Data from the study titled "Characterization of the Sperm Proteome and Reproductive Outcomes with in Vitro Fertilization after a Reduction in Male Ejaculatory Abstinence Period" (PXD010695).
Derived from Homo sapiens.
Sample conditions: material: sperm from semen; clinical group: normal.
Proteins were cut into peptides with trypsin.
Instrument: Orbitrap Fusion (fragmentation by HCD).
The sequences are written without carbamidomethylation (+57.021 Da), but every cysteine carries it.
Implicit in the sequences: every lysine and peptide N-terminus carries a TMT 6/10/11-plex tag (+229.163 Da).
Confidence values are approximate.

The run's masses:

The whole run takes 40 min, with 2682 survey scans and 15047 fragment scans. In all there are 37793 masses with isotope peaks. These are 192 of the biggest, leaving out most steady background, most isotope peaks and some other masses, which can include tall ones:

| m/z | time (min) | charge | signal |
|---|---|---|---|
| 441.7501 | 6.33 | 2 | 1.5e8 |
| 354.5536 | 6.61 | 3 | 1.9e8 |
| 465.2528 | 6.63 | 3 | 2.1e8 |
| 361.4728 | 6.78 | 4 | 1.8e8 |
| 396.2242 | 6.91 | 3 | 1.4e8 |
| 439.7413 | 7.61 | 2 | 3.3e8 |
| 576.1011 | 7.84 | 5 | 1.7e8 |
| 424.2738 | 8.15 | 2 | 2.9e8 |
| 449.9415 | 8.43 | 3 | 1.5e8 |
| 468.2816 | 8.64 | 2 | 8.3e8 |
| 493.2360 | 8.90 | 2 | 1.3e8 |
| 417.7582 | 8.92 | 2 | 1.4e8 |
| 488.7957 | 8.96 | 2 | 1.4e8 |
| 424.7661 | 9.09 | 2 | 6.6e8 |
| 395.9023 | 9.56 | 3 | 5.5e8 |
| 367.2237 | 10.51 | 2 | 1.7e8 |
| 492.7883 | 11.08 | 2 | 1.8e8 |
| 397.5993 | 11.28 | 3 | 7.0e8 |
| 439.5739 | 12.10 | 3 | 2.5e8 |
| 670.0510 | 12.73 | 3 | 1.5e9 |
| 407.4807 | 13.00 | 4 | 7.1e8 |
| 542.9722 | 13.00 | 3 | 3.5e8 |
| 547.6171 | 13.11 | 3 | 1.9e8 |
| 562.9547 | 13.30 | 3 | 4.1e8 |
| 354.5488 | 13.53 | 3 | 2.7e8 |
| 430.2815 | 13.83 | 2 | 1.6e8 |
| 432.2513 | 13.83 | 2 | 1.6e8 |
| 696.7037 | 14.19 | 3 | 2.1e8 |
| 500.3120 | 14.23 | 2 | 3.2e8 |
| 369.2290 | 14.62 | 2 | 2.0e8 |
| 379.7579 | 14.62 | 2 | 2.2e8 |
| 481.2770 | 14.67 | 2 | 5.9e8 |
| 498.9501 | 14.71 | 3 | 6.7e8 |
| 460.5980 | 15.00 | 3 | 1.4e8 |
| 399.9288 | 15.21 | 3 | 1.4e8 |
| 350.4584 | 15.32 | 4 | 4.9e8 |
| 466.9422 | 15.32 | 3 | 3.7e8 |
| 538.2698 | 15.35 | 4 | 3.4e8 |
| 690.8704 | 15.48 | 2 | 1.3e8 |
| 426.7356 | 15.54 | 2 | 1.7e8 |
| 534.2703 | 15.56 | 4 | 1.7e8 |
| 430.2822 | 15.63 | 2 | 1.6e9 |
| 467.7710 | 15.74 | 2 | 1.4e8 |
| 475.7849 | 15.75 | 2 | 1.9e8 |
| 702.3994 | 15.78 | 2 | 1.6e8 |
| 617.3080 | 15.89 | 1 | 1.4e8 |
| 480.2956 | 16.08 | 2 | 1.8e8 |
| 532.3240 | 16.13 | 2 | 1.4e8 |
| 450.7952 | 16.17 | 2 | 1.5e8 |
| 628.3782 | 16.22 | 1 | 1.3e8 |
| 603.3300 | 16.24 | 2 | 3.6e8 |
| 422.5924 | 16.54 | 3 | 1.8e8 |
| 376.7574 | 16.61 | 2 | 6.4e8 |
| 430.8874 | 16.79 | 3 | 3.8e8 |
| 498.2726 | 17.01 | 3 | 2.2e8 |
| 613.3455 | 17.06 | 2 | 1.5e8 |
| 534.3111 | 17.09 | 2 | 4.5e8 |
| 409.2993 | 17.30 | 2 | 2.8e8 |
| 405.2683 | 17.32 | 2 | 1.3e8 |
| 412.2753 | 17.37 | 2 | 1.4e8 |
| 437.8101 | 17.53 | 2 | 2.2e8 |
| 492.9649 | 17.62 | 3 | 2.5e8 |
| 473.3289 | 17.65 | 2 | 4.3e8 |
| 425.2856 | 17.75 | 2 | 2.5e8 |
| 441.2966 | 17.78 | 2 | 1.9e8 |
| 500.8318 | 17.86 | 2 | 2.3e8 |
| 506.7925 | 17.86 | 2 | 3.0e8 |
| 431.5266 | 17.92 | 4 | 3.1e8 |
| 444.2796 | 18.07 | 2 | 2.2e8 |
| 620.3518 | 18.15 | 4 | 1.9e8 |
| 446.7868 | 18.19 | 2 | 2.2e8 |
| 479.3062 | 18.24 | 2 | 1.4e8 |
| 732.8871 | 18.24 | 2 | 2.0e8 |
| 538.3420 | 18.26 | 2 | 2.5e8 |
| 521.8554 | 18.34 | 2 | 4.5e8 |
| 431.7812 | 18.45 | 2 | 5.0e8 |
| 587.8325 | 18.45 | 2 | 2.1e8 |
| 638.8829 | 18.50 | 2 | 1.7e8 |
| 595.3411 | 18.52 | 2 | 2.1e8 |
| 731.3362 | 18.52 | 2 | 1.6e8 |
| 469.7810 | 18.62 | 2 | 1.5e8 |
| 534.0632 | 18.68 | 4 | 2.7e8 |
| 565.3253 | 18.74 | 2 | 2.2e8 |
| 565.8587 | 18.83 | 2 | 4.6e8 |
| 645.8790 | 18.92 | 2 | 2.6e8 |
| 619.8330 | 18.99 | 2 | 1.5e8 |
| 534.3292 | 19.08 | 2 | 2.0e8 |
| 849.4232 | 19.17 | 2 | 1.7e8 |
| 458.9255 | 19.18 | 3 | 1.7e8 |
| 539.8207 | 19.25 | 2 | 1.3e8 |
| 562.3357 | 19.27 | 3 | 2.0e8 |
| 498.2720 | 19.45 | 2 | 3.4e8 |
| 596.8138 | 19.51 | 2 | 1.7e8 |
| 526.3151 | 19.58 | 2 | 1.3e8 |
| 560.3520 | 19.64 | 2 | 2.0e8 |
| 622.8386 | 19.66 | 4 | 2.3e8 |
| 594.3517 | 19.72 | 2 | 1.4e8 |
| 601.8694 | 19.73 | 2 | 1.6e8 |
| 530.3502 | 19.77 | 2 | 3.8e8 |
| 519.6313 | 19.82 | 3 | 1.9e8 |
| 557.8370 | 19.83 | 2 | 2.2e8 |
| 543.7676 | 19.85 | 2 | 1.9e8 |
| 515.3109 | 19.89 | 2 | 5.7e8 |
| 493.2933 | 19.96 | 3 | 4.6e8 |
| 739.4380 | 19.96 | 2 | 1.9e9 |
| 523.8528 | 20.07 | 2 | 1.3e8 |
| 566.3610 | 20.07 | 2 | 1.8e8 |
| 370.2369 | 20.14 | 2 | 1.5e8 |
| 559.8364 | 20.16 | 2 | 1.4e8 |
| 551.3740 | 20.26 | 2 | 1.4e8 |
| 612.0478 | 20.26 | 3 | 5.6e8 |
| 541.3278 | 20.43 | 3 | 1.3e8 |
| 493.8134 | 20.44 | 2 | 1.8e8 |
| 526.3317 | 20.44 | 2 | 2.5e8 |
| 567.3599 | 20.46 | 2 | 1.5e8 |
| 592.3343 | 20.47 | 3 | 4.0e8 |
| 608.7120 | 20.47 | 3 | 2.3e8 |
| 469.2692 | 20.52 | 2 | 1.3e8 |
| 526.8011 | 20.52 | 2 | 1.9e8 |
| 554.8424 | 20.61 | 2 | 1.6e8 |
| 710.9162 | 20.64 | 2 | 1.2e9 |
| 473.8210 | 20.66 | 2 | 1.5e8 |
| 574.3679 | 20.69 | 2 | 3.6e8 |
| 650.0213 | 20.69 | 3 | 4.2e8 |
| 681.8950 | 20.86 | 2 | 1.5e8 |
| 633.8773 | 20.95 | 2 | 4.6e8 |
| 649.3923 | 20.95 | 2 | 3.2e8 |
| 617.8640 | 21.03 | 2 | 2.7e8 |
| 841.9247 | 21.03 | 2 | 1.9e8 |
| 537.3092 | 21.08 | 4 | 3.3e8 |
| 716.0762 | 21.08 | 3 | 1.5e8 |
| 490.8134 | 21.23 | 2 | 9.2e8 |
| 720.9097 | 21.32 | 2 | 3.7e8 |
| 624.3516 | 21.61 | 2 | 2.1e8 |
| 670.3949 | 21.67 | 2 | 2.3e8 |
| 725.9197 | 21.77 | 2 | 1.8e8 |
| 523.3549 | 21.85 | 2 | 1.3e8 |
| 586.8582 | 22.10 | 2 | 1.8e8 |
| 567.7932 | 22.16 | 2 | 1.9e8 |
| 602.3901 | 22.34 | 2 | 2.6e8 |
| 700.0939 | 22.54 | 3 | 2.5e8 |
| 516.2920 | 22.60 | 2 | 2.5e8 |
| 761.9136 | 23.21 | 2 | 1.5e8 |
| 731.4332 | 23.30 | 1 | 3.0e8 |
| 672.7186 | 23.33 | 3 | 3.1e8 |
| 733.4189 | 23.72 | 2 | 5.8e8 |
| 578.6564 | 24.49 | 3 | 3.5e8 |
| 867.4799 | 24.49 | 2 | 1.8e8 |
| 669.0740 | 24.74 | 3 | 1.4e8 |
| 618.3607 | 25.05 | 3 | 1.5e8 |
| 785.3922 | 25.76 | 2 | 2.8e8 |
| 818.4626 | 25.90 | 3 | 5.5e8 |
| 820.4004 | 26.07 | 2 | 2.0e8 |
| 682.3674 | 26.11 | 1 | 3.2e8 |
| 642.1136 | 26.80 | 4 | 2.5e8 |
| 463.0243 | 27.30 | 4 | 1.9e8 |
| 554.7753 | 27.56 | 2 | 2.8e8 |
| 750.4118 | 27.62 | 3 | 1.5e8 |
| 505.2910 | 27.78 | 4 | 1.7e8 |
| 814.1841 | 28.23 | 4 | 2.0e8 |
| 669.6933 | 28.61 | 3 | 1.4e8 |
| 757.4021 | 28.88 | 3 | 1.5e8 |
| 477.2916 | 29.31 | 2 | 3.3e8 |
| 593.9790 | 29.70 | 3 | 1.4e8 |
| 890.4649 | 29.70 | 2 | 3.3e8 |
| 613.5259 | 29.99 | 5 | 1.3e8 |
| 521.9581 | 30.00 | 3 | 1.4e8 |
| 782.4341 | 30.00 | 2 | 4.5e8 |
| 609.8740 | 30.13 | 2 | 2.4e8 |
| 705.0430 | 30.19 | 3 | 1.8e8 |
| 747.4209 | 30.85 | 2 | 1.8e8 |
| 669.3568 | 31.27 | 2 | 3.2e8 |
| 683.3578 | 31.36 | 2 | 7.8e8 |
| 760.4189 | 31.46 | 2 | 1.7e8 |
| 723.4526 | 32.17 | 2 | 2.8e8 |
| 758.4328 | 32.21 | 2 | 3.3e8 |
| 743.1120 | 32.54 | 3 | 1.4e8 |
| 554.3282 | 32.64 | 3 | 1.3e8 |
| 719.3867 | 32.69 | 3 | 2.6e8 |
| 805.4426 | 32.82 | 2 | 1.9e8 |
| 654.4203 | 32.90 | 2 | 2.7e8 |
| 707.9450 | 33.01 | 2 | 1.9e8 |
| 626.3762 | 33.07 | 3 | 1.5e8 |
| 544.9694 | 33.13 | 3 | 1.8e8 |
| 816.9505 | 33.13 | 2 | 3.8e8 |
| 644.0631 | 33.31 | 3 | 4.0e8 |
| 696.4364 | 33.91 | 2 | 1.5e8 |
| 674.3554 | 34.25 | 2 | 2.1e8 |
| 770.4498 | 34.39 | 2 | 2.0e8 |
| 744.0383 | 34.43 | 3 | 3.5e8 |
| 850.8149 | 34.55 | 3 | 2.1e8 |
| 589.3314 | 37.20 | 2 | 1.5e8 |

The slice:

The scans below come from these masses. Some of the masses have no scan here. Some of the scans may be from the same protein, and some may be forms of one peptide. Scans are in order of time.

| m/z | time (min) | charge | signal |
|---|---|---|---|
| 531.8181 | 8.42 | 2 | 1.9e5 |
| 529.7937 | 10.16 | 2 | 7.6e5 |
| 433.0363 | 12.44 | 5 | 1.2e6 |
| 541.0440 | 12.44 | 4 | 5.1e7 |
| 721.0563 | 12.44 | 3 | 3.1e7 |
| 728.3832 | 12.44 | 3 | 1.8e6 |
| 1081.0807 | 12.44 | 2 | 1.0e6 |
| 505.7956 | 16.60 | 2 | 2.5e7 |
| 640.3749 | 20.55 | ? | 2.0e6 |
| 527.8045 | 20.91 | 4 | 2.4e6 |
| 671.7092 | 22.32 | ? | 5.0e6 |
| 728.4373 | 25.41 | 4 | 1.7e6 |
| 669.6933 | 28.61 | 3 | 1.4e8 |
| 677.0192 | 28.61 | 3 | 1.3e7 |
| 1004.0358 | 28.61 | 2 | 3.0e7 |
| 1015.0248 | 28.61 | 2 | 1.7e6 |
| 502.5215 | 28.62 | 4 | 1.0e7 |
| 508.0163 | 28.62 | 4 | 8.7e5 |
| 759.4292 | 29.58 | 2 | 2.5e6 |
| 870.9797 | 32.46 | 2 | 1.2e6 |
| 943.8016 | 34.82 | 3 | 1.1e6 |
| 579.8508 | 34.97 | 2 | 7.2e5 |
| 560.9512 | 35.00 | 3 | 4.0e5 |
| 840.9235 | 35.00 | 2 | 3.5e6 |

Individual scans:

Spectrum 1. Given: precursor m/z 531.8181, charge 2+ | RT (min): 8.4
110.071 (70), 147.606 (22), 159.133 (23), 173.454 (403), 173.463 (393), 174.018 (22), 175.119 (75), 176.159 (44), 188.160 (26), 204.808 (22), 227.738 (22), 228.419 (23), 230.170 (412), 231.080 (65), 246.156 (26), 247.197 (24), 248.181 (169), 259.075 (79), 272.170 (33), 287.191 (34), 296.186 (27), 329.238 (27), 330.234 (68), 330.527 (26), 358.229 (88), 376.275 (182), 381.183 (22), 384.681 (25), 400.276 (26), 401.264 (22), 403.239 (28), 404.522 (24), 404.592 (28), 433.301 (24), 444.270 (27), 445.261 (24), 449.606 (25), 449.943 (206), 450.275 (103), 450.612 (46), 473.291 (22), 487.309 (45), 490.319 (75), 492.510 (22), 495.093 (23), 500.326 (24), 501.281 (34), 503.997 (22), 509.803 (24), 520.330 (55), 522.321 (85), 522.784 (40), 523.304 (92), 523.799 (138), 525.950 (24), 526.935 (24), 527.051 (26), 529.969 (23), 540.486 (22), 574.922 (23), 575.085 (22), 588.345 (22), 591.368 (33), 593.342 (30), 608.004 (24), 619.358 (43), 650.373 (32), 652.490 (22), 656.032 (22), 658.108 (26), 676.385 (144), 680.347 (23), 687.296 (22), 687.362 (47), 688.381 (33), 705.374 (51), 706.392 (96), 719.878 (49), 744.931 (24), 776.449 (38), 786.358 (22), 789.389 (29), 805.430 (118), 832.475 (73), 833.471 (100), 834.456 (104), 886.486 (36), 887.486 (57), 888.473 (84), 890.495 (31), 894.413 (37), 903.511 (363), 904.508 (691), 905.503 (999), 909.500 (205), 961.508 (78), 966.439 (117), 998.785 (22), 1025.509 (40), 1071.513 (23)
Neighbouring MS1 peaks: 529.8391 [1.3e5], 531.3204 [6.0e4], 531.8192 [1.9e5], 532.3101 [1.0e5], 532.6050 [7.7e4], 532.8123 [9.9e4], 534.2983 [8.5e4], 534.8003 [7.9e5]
Explained peaks: no assignments
Match: no peptide assigned

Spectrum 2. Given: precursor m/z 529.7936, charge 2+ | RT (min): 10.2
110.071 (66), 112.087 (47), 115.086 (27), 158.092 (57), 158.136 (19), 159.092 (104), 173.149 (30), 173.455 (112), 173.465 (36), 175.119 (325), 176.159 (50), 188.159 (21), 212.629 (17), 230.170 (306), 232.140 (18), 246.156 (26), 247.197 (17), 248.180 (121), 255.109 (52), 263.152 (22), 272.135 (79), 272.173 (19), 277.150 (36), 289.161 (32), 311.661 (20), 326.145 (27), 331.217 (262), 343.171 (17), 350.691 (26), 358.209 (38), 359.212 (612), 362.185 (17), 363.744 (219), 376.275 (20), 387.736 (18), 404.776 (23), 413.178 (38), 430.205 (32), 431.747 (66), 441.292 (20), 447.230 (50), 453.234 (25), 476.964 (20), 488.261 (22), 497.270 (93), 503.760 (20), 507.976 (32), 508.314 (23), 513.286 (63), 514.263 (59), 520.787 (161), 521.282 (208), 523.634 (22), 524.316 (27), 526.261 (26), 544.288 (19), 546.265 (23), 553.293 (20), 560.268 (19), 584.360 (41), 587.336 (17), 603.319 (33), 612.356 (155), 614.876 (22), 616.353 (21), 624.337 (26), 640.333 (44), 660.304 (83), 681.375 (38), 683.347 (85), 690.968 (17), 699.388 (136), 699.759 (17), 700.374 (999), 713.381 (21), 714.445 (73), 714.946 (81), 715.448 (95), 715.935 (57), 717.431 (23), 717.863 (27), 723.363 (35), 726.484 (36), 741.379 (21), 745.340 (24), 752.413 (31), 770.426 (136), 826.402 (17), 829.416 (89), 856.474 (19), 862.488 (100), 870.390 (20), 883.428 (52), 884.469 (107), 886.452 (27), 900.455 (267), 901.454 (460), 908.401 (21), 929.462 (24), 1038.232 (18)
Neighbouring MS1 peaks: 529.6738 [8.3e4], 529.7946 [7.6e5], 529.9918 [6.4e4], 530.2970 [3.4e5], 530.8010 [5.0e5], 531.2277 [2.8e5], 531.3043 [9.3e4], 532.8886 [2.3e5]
Explained peaks:
y1 +R: 175.12
y2 +N: 289.16
y4 +SA: 447.23
y6 +GV: 603.32
y7 +P: 700.37
y7++: 350.69
b1 +E: 359.21
b3 +PG: 513.29
b4 +V: 612.36
b5 +S: 699.39
b6 +A: 770.43
b7 +N: 884.47
y1-NH3: 158.09
y2-NH3: 272.14
y3-NH3: 343.17
y4-NH3: 430.21
y7-NH3: 683.35
b5-H2O: 681.38
b6-H2O: 752.41
a1: 331.22
a4: 584.36
a7: 856.47
p-H2O++: 520.79
p-NH3++: 521.28
internal PGVSAN: 526.26
imm. R-NH3: 112.09
intact tag: 230.17
Match: EPGVSANR (0.99)

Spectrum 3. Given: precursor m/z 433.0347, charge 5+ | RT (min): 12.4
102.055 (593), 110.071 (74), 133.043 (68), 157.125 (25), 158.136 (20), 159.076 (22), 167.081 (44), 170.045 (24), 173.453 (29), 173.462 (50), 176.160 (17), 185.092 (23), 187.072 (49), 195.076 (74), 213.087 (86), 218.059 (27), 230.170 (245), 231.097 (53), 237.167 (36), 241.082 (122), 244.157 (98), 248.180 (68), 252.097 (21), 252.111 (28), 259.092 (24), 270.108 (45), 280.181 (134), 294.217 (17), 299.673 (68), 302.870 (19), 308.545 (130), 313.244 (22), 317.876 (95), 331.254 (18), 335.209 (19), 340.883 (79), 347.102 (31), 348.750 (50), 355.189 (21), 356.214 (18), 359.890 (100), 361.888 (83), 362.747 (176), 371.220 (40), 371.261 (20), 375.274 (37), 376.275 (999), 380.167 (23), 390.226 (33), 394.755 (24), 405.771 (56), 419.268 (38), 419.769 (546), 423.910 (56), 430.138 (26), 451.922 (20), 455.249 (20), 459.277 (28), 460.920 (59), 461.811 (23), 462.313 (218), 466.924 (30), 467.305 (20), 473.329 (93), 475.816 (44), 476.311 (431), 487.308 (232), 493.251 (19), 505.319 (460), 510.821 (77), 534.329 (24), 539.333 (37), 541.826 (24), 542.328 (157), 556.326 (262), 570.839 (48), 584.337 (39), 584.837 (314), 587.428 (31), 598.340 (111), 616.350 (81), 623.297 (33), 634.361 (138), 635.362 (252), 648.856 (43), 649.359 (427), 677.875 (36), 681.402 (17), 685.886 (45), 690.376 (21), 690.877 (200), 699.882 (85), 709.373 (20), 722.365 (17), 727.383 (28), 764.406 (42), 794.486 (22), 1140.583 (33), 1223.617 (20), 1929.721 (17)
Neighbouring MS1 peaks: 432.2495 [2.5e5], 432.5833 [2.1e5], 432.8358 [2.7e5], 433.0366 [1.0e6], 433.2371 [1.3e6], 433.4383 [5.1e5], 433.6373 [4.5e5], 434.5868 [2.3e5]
Explained peaks:
y1 +K: 376.28
y2 +E: 505.32
y3 +E: 634.36
b1 +K: 587.43
b1++: 294.22
b2++ +H: 362.75
b3++ +N: 419.77
b3+++: 280.18
b4++ +L: 476.31
b4+++: 317.88
b5++ +C: 556.33
b5+++: 371.22
b6++ +G: 584.84
b6+++: 390.23
b7++ +E: 649.36
b8++ +T: 699.88
b8+++: 466.92
b9++ +E: 764.41
y2-H2O: 487.31
y2-H2O++: 244.16
y3-H2O: 616.35
b4-H2O++: 467.31
b8-H2O++: 690.88
internal GE-CO: 159.08
internal GE: 187.07
internal ET-H2O: 213.09
internal CG: 218.06
internal ET: 231.10
internal EE-H2O: 241.08
internal HN: 252.11
internal EE: 259.09
internal CGE: 347.10
imm. E: 102.06
imm. H: 110.07
imm. C(cam): 133.04
intact tag: 230.17
Match: KHNLCGETEEEK (0.99)

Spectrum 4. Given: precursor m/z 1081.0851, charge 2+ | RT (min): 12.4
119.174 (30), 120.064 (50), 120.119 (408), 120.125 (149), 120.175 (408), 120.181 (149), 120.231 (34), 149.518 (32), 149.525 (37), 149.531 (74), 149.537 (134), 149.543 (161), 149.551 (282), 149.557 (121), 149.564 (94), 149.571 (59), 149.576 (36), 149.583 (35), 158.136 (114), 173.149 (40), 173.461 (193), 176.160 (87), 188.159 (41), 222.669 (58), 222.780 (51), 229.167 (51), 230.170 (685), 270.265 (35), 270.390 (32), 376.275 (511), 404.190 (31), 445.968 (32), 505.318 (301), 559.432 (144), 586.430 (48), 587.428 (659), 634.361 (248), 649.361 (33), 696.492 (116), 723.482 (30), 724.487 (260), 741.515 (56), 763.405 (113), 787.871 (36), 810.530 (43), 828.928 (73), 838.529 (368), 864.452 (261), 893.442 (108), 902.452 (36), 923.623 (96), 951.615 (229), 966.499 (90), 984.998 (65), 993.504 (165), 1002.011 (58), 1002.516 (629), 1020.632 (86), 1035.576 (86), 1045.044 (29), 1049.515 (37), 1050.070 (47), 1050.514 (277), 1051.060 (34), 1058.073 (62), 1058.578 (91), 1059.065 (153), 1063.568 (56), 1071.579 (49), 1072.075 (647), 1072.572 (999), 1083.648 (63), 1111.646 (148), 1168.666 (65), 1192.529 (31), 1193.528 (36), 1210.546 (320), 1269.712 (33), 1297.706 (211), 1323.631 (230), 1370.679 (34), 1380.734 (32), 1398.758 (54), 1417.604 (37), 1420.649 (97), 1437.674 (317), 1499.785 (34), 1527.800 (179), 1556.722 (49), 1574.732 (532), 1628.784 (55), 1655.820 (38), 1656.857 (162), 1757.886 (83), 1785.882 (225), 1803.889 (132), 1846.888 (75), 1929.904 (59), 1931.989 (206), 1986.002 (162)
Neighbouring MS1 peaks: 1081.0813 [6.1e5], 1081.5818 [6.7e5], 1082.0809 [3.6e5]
Same neutral mass as scan 3, at another charge and at about the same time. The peaks in common include scan 3's b1, b7++, y1, y2 and y3.
Explained peaks:
y1 +K: 376.28
y2 +E: 505.32
y3 +E: 634.36
y4 +E: 763.41
y5 +T: 864.45
y7 +GE: 1050.51
y8 +C: 1210.55
y9 +L: 1323.63
y10 +N: 1437.67
y11 +H: 1574.73
y11++: 787.87
b1 +K: 587.43
b2 +H: 724.49
b3 +N: 838.53
b4 +L: 951.62
b5 +C: 1111.65
b6 +G: 1168.67
b7 +E: 1297.71
b7++: 649.36
b8 +T: 1398.76
b9 +E: 1527.80
b10 +E: 1656.86
b10++: 828.93
b11 +E: 1785.88
b11++: 893.44
y8-H2O: 1192.53
y8-NH3: 1193.53
y10-NH3: 1420.65
y11-H2O: 1556.72
b8-H2O: 1380.73
a1: 559.43
a2: 696.49
a3: 810.53
a4: 923.62
a5: 1083.65
a7: 1269.71
a11: 1757.89
p-H2O++: 1072.08
p-NH3++: 1072.57
intact tag: 230.17
Match: KHNLCGETEEEK (0.99)

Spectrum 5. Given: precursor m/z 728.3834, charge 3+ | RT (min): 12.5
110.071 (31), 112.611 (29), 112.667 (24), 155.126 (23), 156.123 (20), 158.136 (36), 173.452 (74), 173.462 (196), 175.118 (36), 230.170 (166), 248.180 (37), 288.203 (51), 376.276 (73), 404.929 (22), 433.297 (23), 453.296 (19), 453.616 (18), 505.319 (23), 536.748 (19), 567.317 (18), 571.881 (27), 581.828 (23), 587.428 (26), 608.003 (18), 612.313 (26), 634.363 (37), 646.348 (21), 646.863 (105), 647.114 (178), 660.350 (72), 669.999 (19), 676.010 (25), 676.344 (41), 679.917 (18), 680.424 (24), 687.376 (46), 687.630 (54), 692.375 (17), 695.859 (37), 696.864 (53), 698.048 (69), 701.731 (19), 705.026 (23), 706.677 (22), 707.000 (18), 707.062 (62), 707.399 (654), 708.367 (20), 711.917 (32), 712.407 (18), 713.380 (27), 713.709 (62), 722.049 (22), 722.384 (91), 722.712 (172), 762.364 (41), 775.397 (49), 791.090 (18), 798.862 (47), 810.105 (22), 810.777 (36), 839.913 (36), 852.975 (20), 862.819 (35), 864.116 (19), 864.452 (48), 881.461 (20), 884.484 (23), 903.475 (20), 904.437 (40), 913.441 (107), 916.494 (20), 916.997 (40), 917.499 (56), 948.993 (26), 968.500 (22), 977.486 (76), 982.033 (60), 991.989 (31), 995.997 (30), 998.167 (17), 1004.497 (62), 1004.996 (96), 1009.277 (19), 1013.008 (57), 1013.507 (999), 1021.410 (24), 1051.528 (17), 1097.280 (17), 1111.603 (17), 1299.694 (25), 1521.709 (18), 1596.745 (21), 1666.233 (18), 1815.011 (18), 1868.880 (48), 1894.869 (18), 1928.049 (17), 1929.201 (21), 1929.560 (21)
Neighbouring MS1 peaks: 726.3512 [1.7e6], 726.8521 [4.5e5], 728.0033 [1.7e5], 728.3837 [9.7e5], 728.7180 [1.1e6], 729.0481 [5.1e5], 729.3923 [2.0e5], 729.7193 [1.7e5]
Explained peaks:
y1 +K: 376.28
y2 +E: 505.32
y3 +E: 634.36
y5 +TE: 864.45
y7++ +GE(+21.98): 536.75
y11++: 798.86
b1 +K: 587.43
b7++: 660.35
b9++ +TE: 775.40
b10++ +E: 839.91
b11++ +E: 904.44
p-H2O+++: 722.38
p-NH3+++: 722.71
imm. H: 110.07
intact tag: 230.17
Match: KHNLCGETEEEK with a sodium ion in place of a proton (+21.982 Da) (unlocalised) (0.40)

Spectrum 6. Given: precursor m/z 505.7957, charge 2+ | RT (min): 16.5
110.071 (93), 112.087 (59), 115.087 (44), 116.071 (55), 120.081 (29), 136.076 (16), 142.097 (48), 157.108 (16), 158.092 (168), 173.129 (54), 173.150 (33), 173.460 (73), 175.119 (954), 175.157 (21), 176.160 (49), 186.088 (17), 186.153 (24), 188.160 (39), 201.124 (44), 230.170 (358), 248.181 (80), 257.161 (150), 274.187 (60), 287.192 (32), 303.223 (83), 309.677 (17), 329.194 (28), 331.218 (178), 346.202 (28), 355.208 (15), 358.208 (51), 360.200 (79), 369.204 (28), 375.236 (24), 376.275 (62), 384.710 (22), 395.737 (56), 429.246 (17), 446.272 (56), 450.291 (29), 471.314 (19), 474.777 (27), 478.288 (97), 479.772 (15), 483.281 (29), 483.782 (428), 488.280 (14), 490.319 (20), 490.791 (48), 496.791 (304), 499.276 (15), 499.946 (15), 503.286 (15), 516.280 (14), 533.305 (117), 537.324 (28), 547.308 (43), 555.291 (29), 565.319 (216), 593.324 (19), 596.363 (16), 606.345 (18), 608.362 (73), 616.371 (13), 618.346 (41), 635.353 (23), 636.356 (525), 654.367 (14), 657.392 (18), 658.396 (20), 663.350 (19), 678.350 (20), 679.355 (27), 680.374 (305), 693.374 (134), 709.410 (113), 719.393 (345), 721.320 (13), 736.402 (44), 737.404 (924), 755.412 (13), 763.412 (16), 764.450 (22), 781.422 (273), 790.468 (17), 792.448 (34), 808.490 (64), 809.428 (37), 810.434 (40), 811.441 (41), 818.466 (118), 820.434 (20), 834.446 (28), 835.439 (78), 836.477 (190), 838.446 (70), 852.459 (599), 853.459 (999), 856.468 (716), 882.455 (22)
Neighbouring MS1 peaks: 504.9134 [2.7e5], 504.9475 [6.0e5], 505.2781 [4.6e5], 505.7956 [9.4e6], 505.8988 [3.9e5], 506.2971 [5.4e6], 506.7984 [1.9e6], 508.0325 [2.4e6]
Explained peaks:
y1 +R: 175.12
y2 +V: 274.19
y3 +T: 375.24
y4 +A: 446.27
y5 +S: 533.31
y6 +F: 680.37
b1 +T: 331.22
b2 +F: 478.29
b3 +S: 565.32
b4 +A: 636.36
b5 +T: 737.40
b6 +V: 836.48
y1-H2O: 157.11
y1-NH3: 158.09
y2-NH3: 257.16
y3-NH3: 358.21
y4-NH3: 429.25
y5-NH3: 516.28
y6-NH3: 663.35
b3-H2O: 547.31
b4-H2O: 618.35
b5-H2O: 719.39
b6-H2O: 818.47
a1: 303.22
a2: 450.29
a3: 537.32
a4: 608.36
a5: 709.41
p-H2O++: 496.79
internal TV-CO: 173.13
internal TV: 201.12
imm. R-NH3: 112.09
imm. F: 120.08
intact tag: 230.17
Match: TFSATVR (0.99)

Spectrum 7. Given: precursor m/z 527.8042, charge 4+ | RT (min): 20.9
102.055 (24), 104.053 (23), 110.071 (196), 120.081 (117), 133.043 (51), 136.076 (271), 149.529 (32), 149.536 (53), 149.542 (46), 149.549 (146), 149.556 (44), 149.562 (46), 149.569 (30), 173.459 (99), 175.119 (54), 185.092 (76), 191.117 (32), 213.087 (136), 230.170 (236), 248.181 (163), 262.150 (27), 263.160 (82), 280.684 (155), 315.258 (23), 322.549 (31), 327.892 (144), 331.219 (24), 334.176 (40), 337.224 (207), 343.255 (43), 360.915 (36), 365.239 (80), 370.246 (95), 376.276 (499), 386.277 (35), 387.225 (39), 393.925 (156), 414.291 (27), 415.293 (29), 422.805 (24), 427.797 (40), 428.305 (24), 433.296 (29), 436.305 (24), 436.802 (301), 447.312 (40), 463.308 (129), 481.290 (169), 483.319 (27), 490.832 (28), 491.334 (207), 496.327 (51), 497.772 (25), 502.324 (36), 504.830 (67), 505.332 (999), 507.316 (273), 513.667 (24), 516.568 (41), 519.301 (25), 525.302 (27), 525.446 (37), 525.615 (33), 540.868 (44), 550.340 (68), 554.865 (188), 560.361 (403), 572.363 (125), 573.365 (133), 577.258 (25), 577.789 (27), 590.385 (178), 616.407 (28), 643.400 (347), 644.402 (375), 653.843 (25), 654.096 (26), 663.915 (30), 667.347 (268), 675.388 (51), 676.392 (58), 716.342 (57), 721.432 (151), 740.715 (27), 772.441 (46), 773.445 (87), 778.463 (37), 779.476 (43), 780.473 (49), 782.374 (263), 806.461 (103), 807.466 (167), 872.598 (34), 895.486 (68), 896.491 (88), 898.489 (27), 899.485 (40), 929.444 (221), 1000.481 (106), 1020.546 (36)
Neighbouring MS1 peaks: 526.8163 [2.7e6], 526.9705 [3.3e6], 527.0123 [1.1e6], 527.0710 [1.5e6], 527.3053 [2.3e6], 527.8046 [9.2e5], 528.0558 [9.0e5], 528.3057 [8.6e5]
Explained peaks:
y1 +K: 376.28
y2 +M: 507.32
y3 +C: 667.35
y3++: 334.18
y4 +D: 782.37
y5 +F: 929.44
y6 +A: 1000.48
b1 +I: 343.26
b3++ +KA: 386.28
b4 +T: 872.60
b4++: 436.80
b5++ +H: 505.33
b5+++: 337.22
b6++ +V: 554.87
b6+++: 370.25
b7++ +A: 590.39
b7+++: 393.93
b8++ +F: 663.92
b9++ +D: 721.43
b9+++: 481.29
b4-H2O++: 427.80
b5-H2O++: 496.33
a1: 315.26
imm. M: 104.05
imm. H: 110.07
imm. F: 120.08
imm. C(cam): 133.04
intact tag: 230.17
Match: IKATHVAFDCMK (0.99)

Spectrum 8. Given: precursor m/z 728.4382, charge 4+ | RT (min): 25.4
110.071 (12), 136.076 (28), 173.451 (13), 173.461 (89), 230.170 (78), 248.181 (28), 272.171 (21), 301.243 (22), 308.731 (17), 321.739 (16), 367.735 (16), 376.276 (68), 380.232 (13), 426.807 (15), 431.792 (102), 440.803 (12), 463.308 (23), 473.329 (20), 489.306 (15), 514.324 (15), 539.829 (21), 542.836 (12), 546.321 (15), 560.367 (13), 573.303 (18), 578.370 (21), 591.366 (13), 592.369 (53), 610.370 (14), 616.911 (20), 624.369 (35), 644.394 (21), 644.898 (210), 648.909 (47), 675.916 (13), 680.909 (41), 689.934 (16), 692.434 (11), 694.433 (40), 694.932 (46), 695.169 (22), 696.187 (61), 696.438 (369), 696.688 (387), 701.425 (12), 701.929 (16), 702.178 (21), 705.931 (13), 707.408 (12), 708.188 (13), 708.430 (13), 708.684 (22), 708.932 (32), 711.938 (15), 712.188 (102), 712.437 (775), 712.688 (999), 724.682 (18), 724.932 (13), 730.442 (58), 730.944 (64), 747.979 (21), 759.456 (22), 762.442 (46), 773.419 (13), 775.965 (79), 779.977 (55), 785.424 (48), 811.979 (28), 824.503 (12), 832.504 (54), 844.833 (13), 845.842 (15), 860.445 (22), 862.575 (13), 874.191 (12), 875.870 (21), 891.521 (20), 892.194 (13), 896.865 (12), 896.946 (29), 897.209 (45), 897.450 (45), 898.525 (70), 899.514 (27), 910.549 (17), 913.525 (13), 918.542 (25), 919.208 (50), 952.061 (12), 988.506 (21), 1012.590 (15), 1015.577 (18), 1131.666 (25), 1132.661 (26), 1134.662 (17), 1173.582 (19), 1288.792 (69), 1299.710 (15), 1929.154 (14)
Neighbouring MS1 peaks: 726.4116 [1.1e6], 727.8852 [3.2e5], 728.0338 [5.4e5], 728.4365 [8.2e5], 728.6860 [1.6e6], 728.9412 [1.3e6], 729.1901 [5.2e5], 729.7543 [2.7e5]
Explained peaks:
y1 +K: 376.28
y3 +KE: 862.58
y3++: 431.79
y4++ +D: 489.31
y5++ +T: 539.83
y7 +PL: 1288.79
y7++: 644.90
y8++ +V: 694.43
y9++ +Y: 775.97
y10++ +I: 832.50
y12++ +GV: 910.55
b2++ +M(+15.99)K: 367.74
b5++ +PLM(+15.99): 546.32
b7++ +GV: 624.37
b8++ +I: 680.91
b9++ +Y: 762.44
b10++ +V: 811.98
p-CH4SO++++: 712.44
imm. Y: 136.08
intact tag: 230.17
y8++ isotope: 694.93
p-CH4SO++++ isotope: 712.69
Match: M(+15.99)KPLM(+15.99)GVIYVPLTDKEK (0.99)
Probably co-isolated: EESPLLIGQQSTVSDVPR [z=3] - y2 272.17, y5 573.30, y7 773.42, b5 785.42, y8 860.45, y9 988.51, y11 1173.58

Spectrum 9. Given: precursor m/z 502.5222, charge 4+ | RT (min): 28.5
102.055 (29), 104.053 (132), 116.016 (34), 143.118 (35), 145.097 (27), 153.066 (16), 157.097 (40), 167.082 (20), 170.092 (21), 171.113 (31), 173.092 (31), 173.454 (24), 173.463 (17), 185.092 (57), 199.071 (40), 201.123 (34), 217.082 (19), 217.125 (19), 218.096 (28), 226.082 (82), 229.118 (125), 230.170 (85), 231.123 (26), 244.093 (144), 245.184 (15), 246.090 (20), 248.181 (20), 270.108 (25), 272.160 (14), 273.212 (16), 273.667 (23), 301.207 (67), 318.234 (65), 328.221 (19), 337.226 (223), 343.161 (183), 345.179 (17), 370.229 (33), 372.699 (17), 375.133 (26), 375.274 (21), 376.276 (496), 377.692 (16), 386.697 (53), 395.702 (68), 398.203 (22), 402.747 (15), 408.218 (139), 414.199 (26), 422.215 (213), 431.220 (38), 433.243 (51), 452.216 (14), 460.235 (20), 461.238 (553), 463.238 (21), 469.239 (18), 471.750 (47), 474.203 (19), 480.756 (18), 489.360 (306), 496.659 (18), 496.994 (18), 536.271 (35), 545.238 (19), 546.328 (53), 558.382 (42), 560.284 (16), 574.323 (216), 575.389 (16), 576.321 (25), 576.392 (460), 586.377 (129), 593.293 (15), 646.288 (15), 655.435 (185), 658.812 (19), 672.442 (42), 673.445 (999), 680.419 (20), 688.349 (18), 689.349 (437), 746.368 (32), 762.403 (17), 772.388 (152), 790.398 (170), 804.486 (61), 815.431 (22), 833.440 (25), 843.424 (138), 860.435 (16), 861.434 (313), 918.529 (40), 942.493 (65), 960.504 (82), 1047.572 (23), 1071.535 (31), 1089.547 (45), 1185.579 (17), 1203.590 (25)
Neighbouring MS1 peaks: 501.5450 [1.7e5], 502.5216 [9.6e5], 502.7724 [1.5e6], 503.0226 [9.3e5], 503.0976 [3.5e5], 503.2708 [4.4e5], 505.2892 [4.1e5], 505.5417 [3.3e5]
Explained peaks:
y1 +K: 376.28
y2 +L: 489.36
y2++: 245.18
y3 +S: 576.39
y4 +P: 673.45
y4++: 337.23
y5 +M: 804.49
y5++: 402.75
y6 +N: 918.53
y7 +E: 1047.57
b1 +A: 301.21
b2 +C: 461.24
b3 +L: 574.32
b4 +D: 689.35
b5 +T: 790.40
b6 +A: 861.43
b7 +V: 960.50
b8 +E: 1089.55
b9 +N: 1203.59
y3-H2O: 558.38
y4-H2O: 655.44
y4-H2O++: 328.22
b5-H2O: 772.39
b6-H2O: 843.42
b7-H2O: 942.49
b8-H2O: 1071.54
b9-H2O: 1185.58
a1: 273.21
a2: 433.24
a3: 546.33
a5: 762.40
a6: 833.44
internal AV-CO: 143.12
internal TA-CO: 145.10
internal PS-CO: 157.10
internal PS-H2O: 167.08
internal AV: 171.11
internal TA: 173.09
internal PS: 185.09
internal DT-H2O: 199.07
internal SL: 201.12
internal DT: 217.08
internal NM-CO: 218.10
internal EN-H2O: 226.08
internal LD: 229.12
internal EN: 244.09
internal NM: 246.09
internal TAV: 272.16
internal VEN: 343.16
internal ENM: 375.13
internal AVEN: 414.20
internal VENM: 474.20
imm. E: 102.06
imm. M: 104.05
intact tag: 230.17
Match: ACLDTAVENMPSLK (0.99)

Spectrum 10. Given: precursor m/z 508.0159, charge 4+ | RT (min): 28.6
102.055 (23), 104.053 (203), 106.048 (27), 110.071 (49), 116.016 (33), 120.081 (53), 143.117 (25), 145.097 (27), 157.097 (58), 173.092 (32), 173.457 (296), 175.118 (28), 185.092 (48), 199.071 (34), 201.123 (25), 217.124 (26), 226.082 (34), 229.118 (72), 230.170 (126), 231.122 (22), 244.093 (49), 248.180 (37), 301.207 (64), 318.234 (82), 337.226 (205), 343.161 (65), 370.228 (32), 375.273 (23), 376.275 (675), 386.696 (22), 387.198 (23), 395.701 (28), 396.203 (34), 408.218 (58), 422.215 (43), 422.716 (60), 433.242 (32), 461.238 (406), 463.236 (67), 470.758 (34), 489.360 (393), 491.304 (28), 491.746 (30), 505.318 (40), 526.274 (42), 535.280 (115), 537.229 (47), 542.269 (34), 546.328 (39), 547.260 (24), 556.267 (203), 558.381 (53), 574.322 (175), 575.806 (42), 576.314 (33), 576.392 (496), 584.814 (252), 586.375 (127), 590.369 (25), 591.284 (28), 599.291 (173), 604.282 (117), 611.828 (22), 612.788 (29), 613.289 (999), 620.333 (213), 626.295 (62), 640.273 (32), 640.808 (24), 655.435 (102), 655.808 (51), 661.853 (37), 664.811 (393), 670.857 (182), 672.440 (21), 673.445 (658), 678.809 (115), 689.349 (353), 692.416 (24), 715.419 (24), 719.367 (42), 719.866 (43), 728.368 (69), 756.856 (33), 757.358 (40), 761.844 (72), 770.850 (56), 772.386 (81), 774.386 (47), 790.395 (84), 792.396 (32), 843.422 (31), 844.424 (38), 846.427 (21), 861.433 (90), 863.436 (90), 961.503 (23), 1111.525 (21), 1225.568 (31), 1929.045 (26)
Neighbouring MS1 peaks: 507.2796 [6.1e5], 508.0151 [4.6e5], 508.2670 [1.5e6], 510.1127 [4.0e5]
Relative to scan 9, this peptide measures about 21.97 Da heavier. The peaks in common include scan 9's b4, b5, b6, y1, y2, y3, y4 and y4++. Moved by the same mass: scan 9's b8 to 1111.53, b9 to 1225.57.
Explained peaks:
y1 +K: 376.28
y2 +L: 489.36
y3 +S: 576.39
y4 +P: 673.45
y4++: 337.23
y7++ +E(+21.98)NM: 535.28
y8++ +V: 584.81
y9++ +A: 620.33
y10++ +T: 670.86
y11++ +D: 728.37
b1 +A: 301.21
b2 +C: 461.24
b3 +L: 574.32
b4 +D: 689.35
b5 +T: 790.40
b6 +A: 861.43
b8 +VE(+21.98): 1111.53
b9 +N: 1225.57
y3-H2O: 558.38
y4-H2O: 655.44
y7-H2O++: 526.27
y8-H2O++: 575.81
y10-H2O++: 661.85
y11-H2O++: 719.37
b5-H2O: 772.39
b6-H2O: 843.42
a2: 433.24
a3: 546.33
internal TA-CO: 145.10
internal PS-CO: 157.10
internal TA: 173.09
internal PS: 185.09
internal SL: 201.12
internal LD: 229.12
imm. M: 104.05
intact tag: 230.17
y11-H2O++ isotope: 719.87
Match: ACLDTAVENMPSLK with a sodium ion in place of a proton (+21.982 Da); the site is not settled (0.90)

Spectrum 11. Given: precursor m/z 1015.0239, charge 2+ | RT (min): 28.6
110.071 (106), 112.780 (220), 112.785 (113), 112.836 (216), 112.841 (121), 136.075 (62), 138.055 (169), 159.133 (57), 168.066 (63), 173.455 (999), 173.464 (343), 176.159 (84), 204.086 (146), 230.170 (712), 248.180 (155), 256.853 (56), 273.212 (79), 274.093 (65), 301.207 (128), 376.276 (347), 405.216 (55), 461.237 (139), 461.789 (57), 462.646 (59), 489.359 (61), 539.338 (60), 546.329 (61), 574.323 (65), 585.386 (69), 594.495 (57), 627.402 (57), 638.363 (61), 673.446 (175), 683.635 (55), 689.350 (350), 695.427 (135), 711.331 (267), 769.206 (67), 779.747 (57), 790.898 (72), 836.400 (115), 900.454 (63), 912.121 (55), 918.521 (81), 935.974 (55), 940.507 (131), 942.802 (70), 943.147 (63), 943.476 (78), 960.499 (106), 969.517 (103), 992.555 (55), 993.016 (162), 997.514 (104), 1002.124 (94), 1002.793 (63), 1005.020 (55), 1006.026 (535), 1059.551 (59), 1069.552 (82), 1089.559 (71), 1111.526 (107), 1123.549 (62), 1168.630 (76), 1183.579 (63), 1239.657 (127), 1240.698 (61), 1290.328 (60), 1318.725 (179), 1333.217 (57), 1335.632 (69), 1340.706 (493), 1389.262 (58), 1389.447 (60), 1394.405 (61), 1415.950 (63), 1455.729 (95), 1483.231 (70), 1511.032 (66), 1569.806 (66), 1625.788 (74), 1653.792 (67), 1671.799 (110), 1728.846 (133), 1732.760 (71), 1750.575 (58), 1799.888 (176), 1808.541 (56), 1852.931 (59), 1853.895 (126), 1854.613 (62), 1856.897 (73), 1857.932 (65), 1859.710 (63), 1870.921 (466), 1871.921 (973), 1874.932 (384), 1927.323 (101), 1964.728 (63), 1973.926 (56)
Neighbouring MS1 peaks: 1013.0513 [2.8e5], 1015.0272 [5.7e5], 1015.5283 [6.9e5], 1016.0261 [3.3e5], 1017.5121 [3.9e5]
Same neutral mass as scan 10, in a different charge state and at about the same time. Recurring here: scan 10's b1, b2, b3, b4, b8, y1, y2 and y4.
Explained peaks:
y1 +K: 376.28
y2 +L: 489.36
y4 +PS: 673.45
y6 +NM: 918.52
y7 +E(+21.98): 1069.55
y8 +V: 1168.63
y9 +A: 1239.66
y10 +T: 1340.71
y11 +D: 1455.73
y13 +CL: 1728.85
b1 +A: 301.21
b2 +C: 461.24
b3 +L: 574.32
b4 +D: 689.35
b7 +TAV: 960.50
b8 +E(+21.98): 1111.53
b13: 1653.79
a1: 273.21
a3: 546.33
a13: 1625.79
p-H2O++: 1006.03
intact tag: 230.17
Match: ACLDTAVENMPSLK plus a sodium ion in place of a proton (+21.982 Da), site not determined (0.90)

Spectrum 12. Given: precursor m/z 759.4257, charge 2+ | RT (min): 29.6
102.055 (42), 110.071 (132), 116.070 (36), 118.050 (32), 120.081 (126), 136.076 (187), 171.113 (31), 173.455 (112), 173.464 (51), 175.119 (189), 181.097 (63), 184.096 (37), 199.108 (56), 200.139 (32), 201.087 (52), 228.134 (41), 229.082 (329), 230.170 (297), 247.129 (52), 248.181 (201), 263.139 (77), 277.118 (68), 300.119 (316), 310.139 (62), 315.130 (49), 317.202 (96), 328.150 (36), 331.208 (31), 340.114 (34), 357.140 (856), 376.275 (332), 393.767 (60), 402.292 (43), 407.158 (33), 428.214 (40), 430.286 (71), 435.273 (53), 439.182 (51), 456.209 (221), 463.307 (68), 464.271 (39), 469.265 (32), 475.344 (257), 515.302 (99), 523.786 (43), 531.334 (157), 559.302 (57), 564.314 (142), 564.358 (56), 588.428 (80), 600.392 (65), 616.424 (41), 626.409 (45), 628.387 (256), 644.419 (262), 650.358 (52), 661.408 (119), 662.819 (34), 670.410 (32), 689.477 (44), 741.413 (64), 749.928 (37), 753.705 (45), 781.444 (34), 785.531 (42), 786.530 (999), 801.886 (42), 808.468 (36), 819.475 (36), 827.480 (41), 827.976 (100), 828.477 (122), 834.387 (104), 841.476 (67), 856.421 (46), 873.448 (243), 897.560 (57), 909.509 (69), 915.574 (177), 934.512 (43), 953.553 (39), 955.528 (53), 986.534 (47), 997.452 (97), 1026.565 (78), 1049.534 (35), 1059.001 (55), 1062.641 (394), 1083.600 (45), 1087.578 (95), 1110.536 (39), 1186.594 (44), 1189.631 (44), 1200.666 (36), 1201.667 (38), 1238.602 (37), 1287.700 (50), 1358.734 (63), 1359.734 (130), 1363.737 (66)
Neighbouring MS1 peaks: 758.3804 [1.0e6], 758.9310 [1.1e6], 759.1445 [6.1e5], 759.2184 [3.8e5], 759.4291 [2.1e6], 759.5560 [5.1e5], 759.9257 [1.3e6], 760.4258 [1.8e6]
Explained peaks: no assignments
Match: unknown

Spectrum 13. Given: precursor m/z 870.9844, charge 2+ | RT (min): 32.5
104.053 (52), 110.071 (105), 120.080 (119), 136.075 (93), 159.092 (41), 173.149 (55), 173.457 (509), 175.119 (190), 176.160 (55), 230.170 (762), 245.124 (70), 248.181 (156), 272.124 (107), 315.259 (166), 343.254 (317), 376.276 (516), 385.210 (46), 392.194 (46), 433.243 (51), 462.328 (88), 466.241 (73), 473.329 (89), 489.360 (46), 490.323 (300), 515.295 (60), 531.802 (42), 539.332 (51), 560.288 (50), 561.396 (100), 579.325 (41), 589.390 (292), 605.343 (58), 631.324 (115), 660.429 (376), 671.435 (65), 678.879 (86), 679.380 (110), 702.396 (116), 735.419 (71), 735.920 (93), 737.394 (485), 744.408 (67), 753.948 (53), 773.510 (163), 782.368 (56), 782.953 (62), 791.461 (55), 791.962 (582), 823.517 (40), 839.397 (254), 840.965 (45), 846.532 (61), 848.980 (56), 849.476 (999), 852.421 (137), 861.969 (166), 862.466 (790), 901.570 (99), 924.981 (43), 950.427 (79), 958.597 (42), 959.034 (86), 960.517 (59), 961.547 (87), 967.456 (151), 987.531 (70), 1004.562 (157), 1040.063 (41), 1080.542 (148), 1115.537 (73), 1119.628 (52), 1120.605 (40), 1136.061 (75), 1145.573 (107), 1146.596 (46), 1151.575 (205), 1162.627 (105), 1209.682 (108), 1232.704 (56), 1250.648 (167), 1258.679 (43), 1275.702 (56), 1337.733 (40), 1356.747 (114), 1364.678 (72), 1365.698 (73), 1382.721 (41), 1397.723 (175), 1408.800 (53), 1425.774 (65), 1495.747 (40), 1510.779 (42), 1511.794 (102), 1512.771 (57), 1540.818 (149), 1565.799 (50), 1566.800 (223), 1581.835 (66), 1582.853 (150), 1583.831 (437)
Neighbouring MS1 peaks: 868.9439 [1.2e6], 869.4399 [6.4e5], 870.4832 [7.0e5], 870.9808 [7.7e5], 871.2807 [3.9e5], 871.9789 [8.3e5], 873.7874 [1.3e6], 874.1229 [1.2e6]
Explained peaks: no assignments
Match: unidentified

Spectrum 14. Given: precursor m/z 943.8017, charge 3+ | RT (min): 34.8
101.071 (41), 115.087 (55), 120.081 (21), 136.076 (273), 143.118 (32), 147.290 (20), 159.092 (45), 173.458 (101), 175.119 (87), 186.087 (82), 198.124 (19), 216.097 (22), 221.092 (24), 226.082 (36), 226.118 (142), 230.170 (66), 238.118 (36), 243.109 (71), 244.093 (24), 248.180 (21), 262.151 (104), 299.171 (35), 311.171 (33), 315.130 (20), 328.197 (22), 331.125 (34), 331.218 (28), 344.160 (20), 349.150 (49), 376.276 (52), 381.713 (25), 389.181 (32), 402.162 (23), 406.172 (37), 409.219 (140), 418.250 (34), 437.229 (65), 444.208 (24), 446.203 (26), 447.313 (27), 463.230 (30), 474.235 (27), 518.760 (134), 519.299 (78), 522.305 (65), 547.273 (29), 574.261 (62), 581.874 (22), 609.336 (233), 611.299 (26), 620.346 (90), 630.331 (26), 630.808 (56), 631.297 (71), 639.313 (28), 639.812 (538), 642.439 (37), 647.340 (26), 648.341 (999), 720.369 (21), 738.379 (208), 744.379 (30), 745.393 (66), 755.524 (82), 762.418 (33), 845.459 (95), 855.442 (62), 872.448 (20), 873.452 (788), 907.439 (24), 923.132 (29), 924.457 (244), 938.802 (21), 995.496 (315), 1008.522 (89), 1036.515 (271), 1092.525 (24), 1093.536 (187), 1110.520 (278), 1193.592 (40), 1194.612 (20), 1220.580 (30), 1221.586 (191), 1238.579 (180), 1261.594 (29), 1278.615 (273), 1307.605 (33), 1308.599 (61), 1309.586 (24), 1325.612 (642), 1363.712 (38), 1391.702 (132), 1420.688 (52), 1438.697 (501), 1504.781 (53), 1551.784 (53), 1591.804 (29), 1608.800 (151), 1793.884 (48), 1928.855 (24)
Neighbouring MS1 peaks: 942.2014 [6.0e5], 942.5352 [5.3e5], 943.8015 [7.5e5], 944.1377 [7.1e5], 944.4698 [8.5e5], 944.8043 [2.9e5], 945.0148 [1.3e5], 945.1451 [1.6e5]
Explained peaks:
y1 +R: 175.12
y2 +S: 262.15
y3 +F: 409.22
y4 +L: 522.31
y5 +S: 609.34
y6 +E: 738.38
y7 +W: 924.46
y8 +A: 995.50
y9 +D: 1110.52
y10 +Q: 1238.58
y11 +S: 1325.61
y12 +L: 1438.70
y13 +I: 1551.78
y14 +G: 1608.80
y16 +GQ: 1793.88
b1 +T: 331.22
b2 +S: 418.25
b3 +T: 519.30
b4 +E: 648.34
b5 +P: 745.39
b6 +Q: 873.45
b7 +Y: 1036.52
b8 +G: 1093.54
b9 +Q: 1221.59
b10 +G: 1278.62
b11 +I: 1391.70
b12 +L: 1504.78
b13 +S: 1591.80
y6-H2O: 720.37
y7-NH3: 907.44
y10-H2O: 1220.58
y11-H2O: 1307.61
y12-H2O: 1420.69
b4-H2O: 630.33
b6-H2O: 855.44
b10-NH3: 1261.59
a4: 620.35
a6: 845.46
a7: 1008.52
a9: 1193.59
a11: 1363.71
internal GQ: 186.09
internal PQ-CO: 198.12
internal SQ: 216.10
internal YG: 221.09
internal PQ: 226.12
internal GQG: 243.11
internal QD: 244.09
internal QGI: 299.17
internal QDA: 315.13
internal SQD: 331.13
internal QYG: 349.15
internal PQY: 389.18
internal SQDA: 402.16
internal YGQG: 406.17
internal LSQD: 444.21
internal PQYG: 446.20
internal PQYGQ: 574.26
imm. Q: 101.07
imm. F: 120.08
imm. Y: 136.08
imm. W: 159.09
intact tag: 230.17
Match: TSTEPQYGQGILSQDAWESLFSR (0.99)

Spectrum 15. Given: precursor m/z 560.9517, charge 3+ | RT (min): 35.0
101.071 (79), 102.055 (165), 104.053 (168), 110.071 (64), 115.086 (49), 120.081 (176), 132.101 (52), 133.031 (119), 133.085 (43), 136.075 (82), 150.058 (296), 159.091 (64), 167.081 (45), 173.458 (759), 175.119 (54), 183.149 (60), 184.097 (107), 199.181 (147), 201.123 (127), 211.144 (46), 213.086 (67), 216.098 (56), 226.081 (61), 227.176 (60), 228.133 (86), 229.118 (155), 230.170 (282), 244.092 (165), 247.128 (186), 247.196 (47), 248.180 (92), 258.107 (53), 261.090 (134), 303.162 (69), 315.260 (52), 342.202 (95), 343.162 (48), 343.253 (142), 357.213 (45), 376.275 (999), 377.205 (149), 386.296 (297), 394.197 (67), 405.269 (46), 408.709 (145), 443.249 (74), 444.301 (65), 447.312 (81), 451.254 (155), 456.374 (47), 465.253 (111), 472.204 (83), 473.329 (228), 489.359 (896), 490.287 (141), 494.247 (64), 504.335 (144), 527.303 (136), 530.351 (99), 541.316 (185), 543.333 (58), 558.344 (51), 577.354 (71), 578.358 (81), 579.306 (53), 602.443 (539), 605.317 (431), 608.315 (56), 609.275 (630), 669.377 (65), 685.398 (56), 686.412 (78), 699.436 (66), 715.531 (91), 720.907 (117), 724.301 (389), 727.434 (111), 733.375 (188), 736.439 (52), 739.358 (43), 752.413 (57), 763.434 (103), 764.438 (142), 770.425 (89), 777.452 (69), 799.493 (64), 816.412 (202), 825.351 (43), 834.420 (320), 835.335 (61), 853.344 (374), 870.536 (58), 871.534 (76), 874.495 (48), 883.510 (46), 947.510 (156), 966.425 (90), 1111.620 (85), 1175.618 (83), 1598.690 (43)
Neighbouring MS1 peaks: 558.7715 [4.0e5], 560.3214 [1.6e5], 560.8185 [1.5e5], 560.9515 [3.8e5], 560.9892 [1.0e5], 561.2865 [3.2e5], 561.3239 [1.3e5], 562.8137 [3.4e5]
Explained peaks:
y1 +M: 150.06
b1 +M(+15.99): 377.21
b2 +L: 490.29
b3 +D: 605.32
b4 +Q: 733.38
b5 +T: 834.42
b6 +L: 947.51
b8 +LD: 1175.62
y2-H2O: 261.09
b3-CH4SO: 541.32
b4-CH4SO: 669.38
b5-CH4SO: 770.43
b5-H2O: 816.41
b6-CH4SO: 883.51
b8-CH4SO: 1111.62
imm. Q: 101.07
imm. E: 102.06
imm. M: 104.05
intact tag: 230.17
Match: M(+15.99)LDQTLLDLNEM (0.99)

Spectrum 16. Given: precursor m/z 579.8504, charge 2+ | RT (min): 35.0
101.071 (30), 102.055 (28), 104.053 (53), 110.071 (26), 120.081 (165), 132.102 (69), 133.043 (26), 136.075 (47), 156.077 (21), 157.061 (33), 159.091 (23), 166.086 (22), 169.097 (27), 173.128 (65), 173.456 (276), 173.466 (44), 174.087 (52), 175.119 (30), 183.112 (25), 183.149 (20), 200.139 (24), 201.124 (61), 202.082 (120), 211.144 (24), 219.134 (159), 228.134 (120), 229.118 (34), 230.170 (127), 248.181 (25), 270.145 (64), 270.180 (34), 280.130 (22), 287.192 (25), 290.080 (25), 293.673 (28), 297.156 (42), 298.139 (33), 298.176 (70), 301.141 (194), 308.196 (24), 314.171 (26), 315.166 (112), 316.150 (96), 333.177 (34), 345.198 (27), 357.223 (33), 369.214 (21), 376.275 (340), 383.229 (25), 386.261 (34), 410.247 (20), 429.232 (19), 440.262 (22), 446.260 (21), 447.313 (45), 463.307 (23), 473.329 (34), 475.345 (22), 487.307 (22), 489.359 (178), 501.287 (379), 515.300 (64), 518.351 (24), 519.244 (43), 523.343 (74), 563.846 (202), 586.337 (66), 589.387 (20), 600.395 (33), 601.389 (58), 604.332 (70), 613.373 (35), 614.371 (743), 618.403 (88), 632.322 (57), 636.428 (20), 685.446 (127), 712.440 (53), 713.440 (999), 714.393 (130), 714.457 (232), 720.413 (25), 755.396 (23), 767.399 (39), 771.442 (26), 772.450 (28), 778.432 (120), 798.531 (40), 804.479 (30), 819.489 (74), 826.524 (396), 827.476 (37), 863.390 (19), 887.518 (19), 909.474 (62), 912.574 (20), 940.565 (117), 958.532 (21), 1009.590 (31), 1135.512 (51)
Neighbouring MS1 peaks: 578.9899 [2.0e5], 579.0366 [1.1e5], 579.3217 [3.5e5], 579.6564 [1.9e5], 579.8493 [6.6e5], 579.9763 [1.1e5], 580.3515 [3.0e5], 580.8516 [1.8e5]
Explained peaks:
y1 +L: 132.10
y2 +S: 219.13
y3 +N: 333.18
y4 +L: 446.26
b1 +G: 287.19
b2 +V: 386.26
b3 +D: 501.29
b4 +L: 614.37
b5 +V: 713.44
b6 +L: 826.52
b7 +N: 940.57
y2-H2O: 201.12
y3-H2O: 315.17
y3-NH3: 316.15
y4-NH3: 429.23
b8-H2O: 1009.59
a5: 685.45
a6: 798.53
a7: 912.57
internal NS-CO: 174.09
internal LN-CO: 200.14
internal NS: 202.08
internal LN: 228.13
internal DL: 229.12
intact tag: 230.17
Match: GVDLVLNSL (0.99)

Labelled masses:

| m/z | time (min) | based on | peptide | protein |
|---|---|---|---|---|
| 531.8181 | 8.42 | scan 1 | unlabelled | - |
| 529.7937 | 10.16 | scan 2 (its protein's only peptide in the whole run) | EPGVSANR | BLTP3A (rests on one peptide) |
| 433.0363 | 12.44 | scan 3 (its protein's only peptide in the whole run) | KHNLCGETEEEK | GSTM1 (or a close relative) (rests on one peptide) |
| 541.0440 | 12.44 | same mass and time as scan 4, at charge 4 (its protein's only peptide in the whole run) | KHNLCGETEEEK | GSTM1 (or a close relative) (rests on one peptide) |
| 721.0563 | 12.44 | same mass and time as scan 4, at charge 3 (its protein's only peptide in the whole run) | KHNLCGETEEEK | GSTM1 (or a close relative) (rests on one peptide) |
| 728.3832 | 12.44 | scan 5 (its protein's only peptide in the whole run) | KHNLCGETEEEK with a sodium ion in place of a proton (+21.982 Da) (unlocalised) (only a guess) | GSTM1 (or a close relative), if the peptide is right (rests on one peptide) |
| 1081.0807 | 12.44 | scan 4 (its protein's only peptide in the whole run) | KHNLCGETEEEK | GSTM1 (or a close relative) (rests on one peptide) |
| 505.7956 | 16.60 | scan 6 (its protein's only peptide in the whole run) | TFSATVR | CARHSP1 (rests on one peptide) |
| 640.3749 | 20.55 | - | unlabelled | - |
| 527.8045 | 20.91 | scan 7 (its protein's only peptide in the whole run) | IKATHVAFDCMK | AGPAT5 (rests on one peptide) |
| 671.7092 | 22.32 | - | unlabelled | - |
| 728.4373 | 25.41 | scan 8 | M(+15.99)KPLM(+15.99)GVIYVPLTDKEK | PCMT1 |
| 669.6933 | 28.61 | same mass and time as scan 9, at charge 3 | ACLDTAVENMPSLK | FASN |
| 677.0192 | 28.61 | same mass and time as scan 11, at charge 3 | ACLDTAVENMPSLK + a sodium ion in place of a proton (+21.982 Da) (site open) | FASN |
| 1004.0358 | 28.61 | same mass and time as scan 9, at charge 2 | ACLDTAVENMPSLK | FASN |
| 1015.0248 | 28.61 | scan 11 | ACLDTAVENMPSLK + a sodium ion in place of a proton (+21.982 Da) (site open) | FASN |
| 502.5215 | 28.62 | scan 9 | ACLDTAVENMPSLK | FASN |
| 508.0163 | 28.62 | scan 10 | ACLDTAVENMPSLK plus a sodium ion in place of a proton (+21.982 Da), site not determined | FASN |
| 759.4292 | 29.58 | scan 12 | unlabelled | - |
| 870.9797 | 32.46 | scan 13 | unlabelled | - |
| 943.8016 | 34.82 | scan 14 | TSTEPQYGQGILSQDAWESLFSR | FASN |
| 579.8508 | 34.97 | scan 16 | GVDLVLNSL | FASN |
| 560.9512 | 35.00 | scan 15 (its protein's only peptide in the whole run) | M(+15.99)LDQTLLDLNEM | TPM3 (rests on one peptide) |
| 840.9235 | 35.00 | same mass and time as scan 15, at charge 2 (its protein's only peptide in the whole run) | M(+15.99)LDQTLLDLNEM | TPM3 (rests on one peptide) |

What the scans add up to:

- Scans 9, 10, 11, 14 and 16: 3 peptides of Fatty acid synthase (FASN, P49327). These scans cover residues 1226-1239, 1361-1383 and 1740-1748 of its 2511 residues.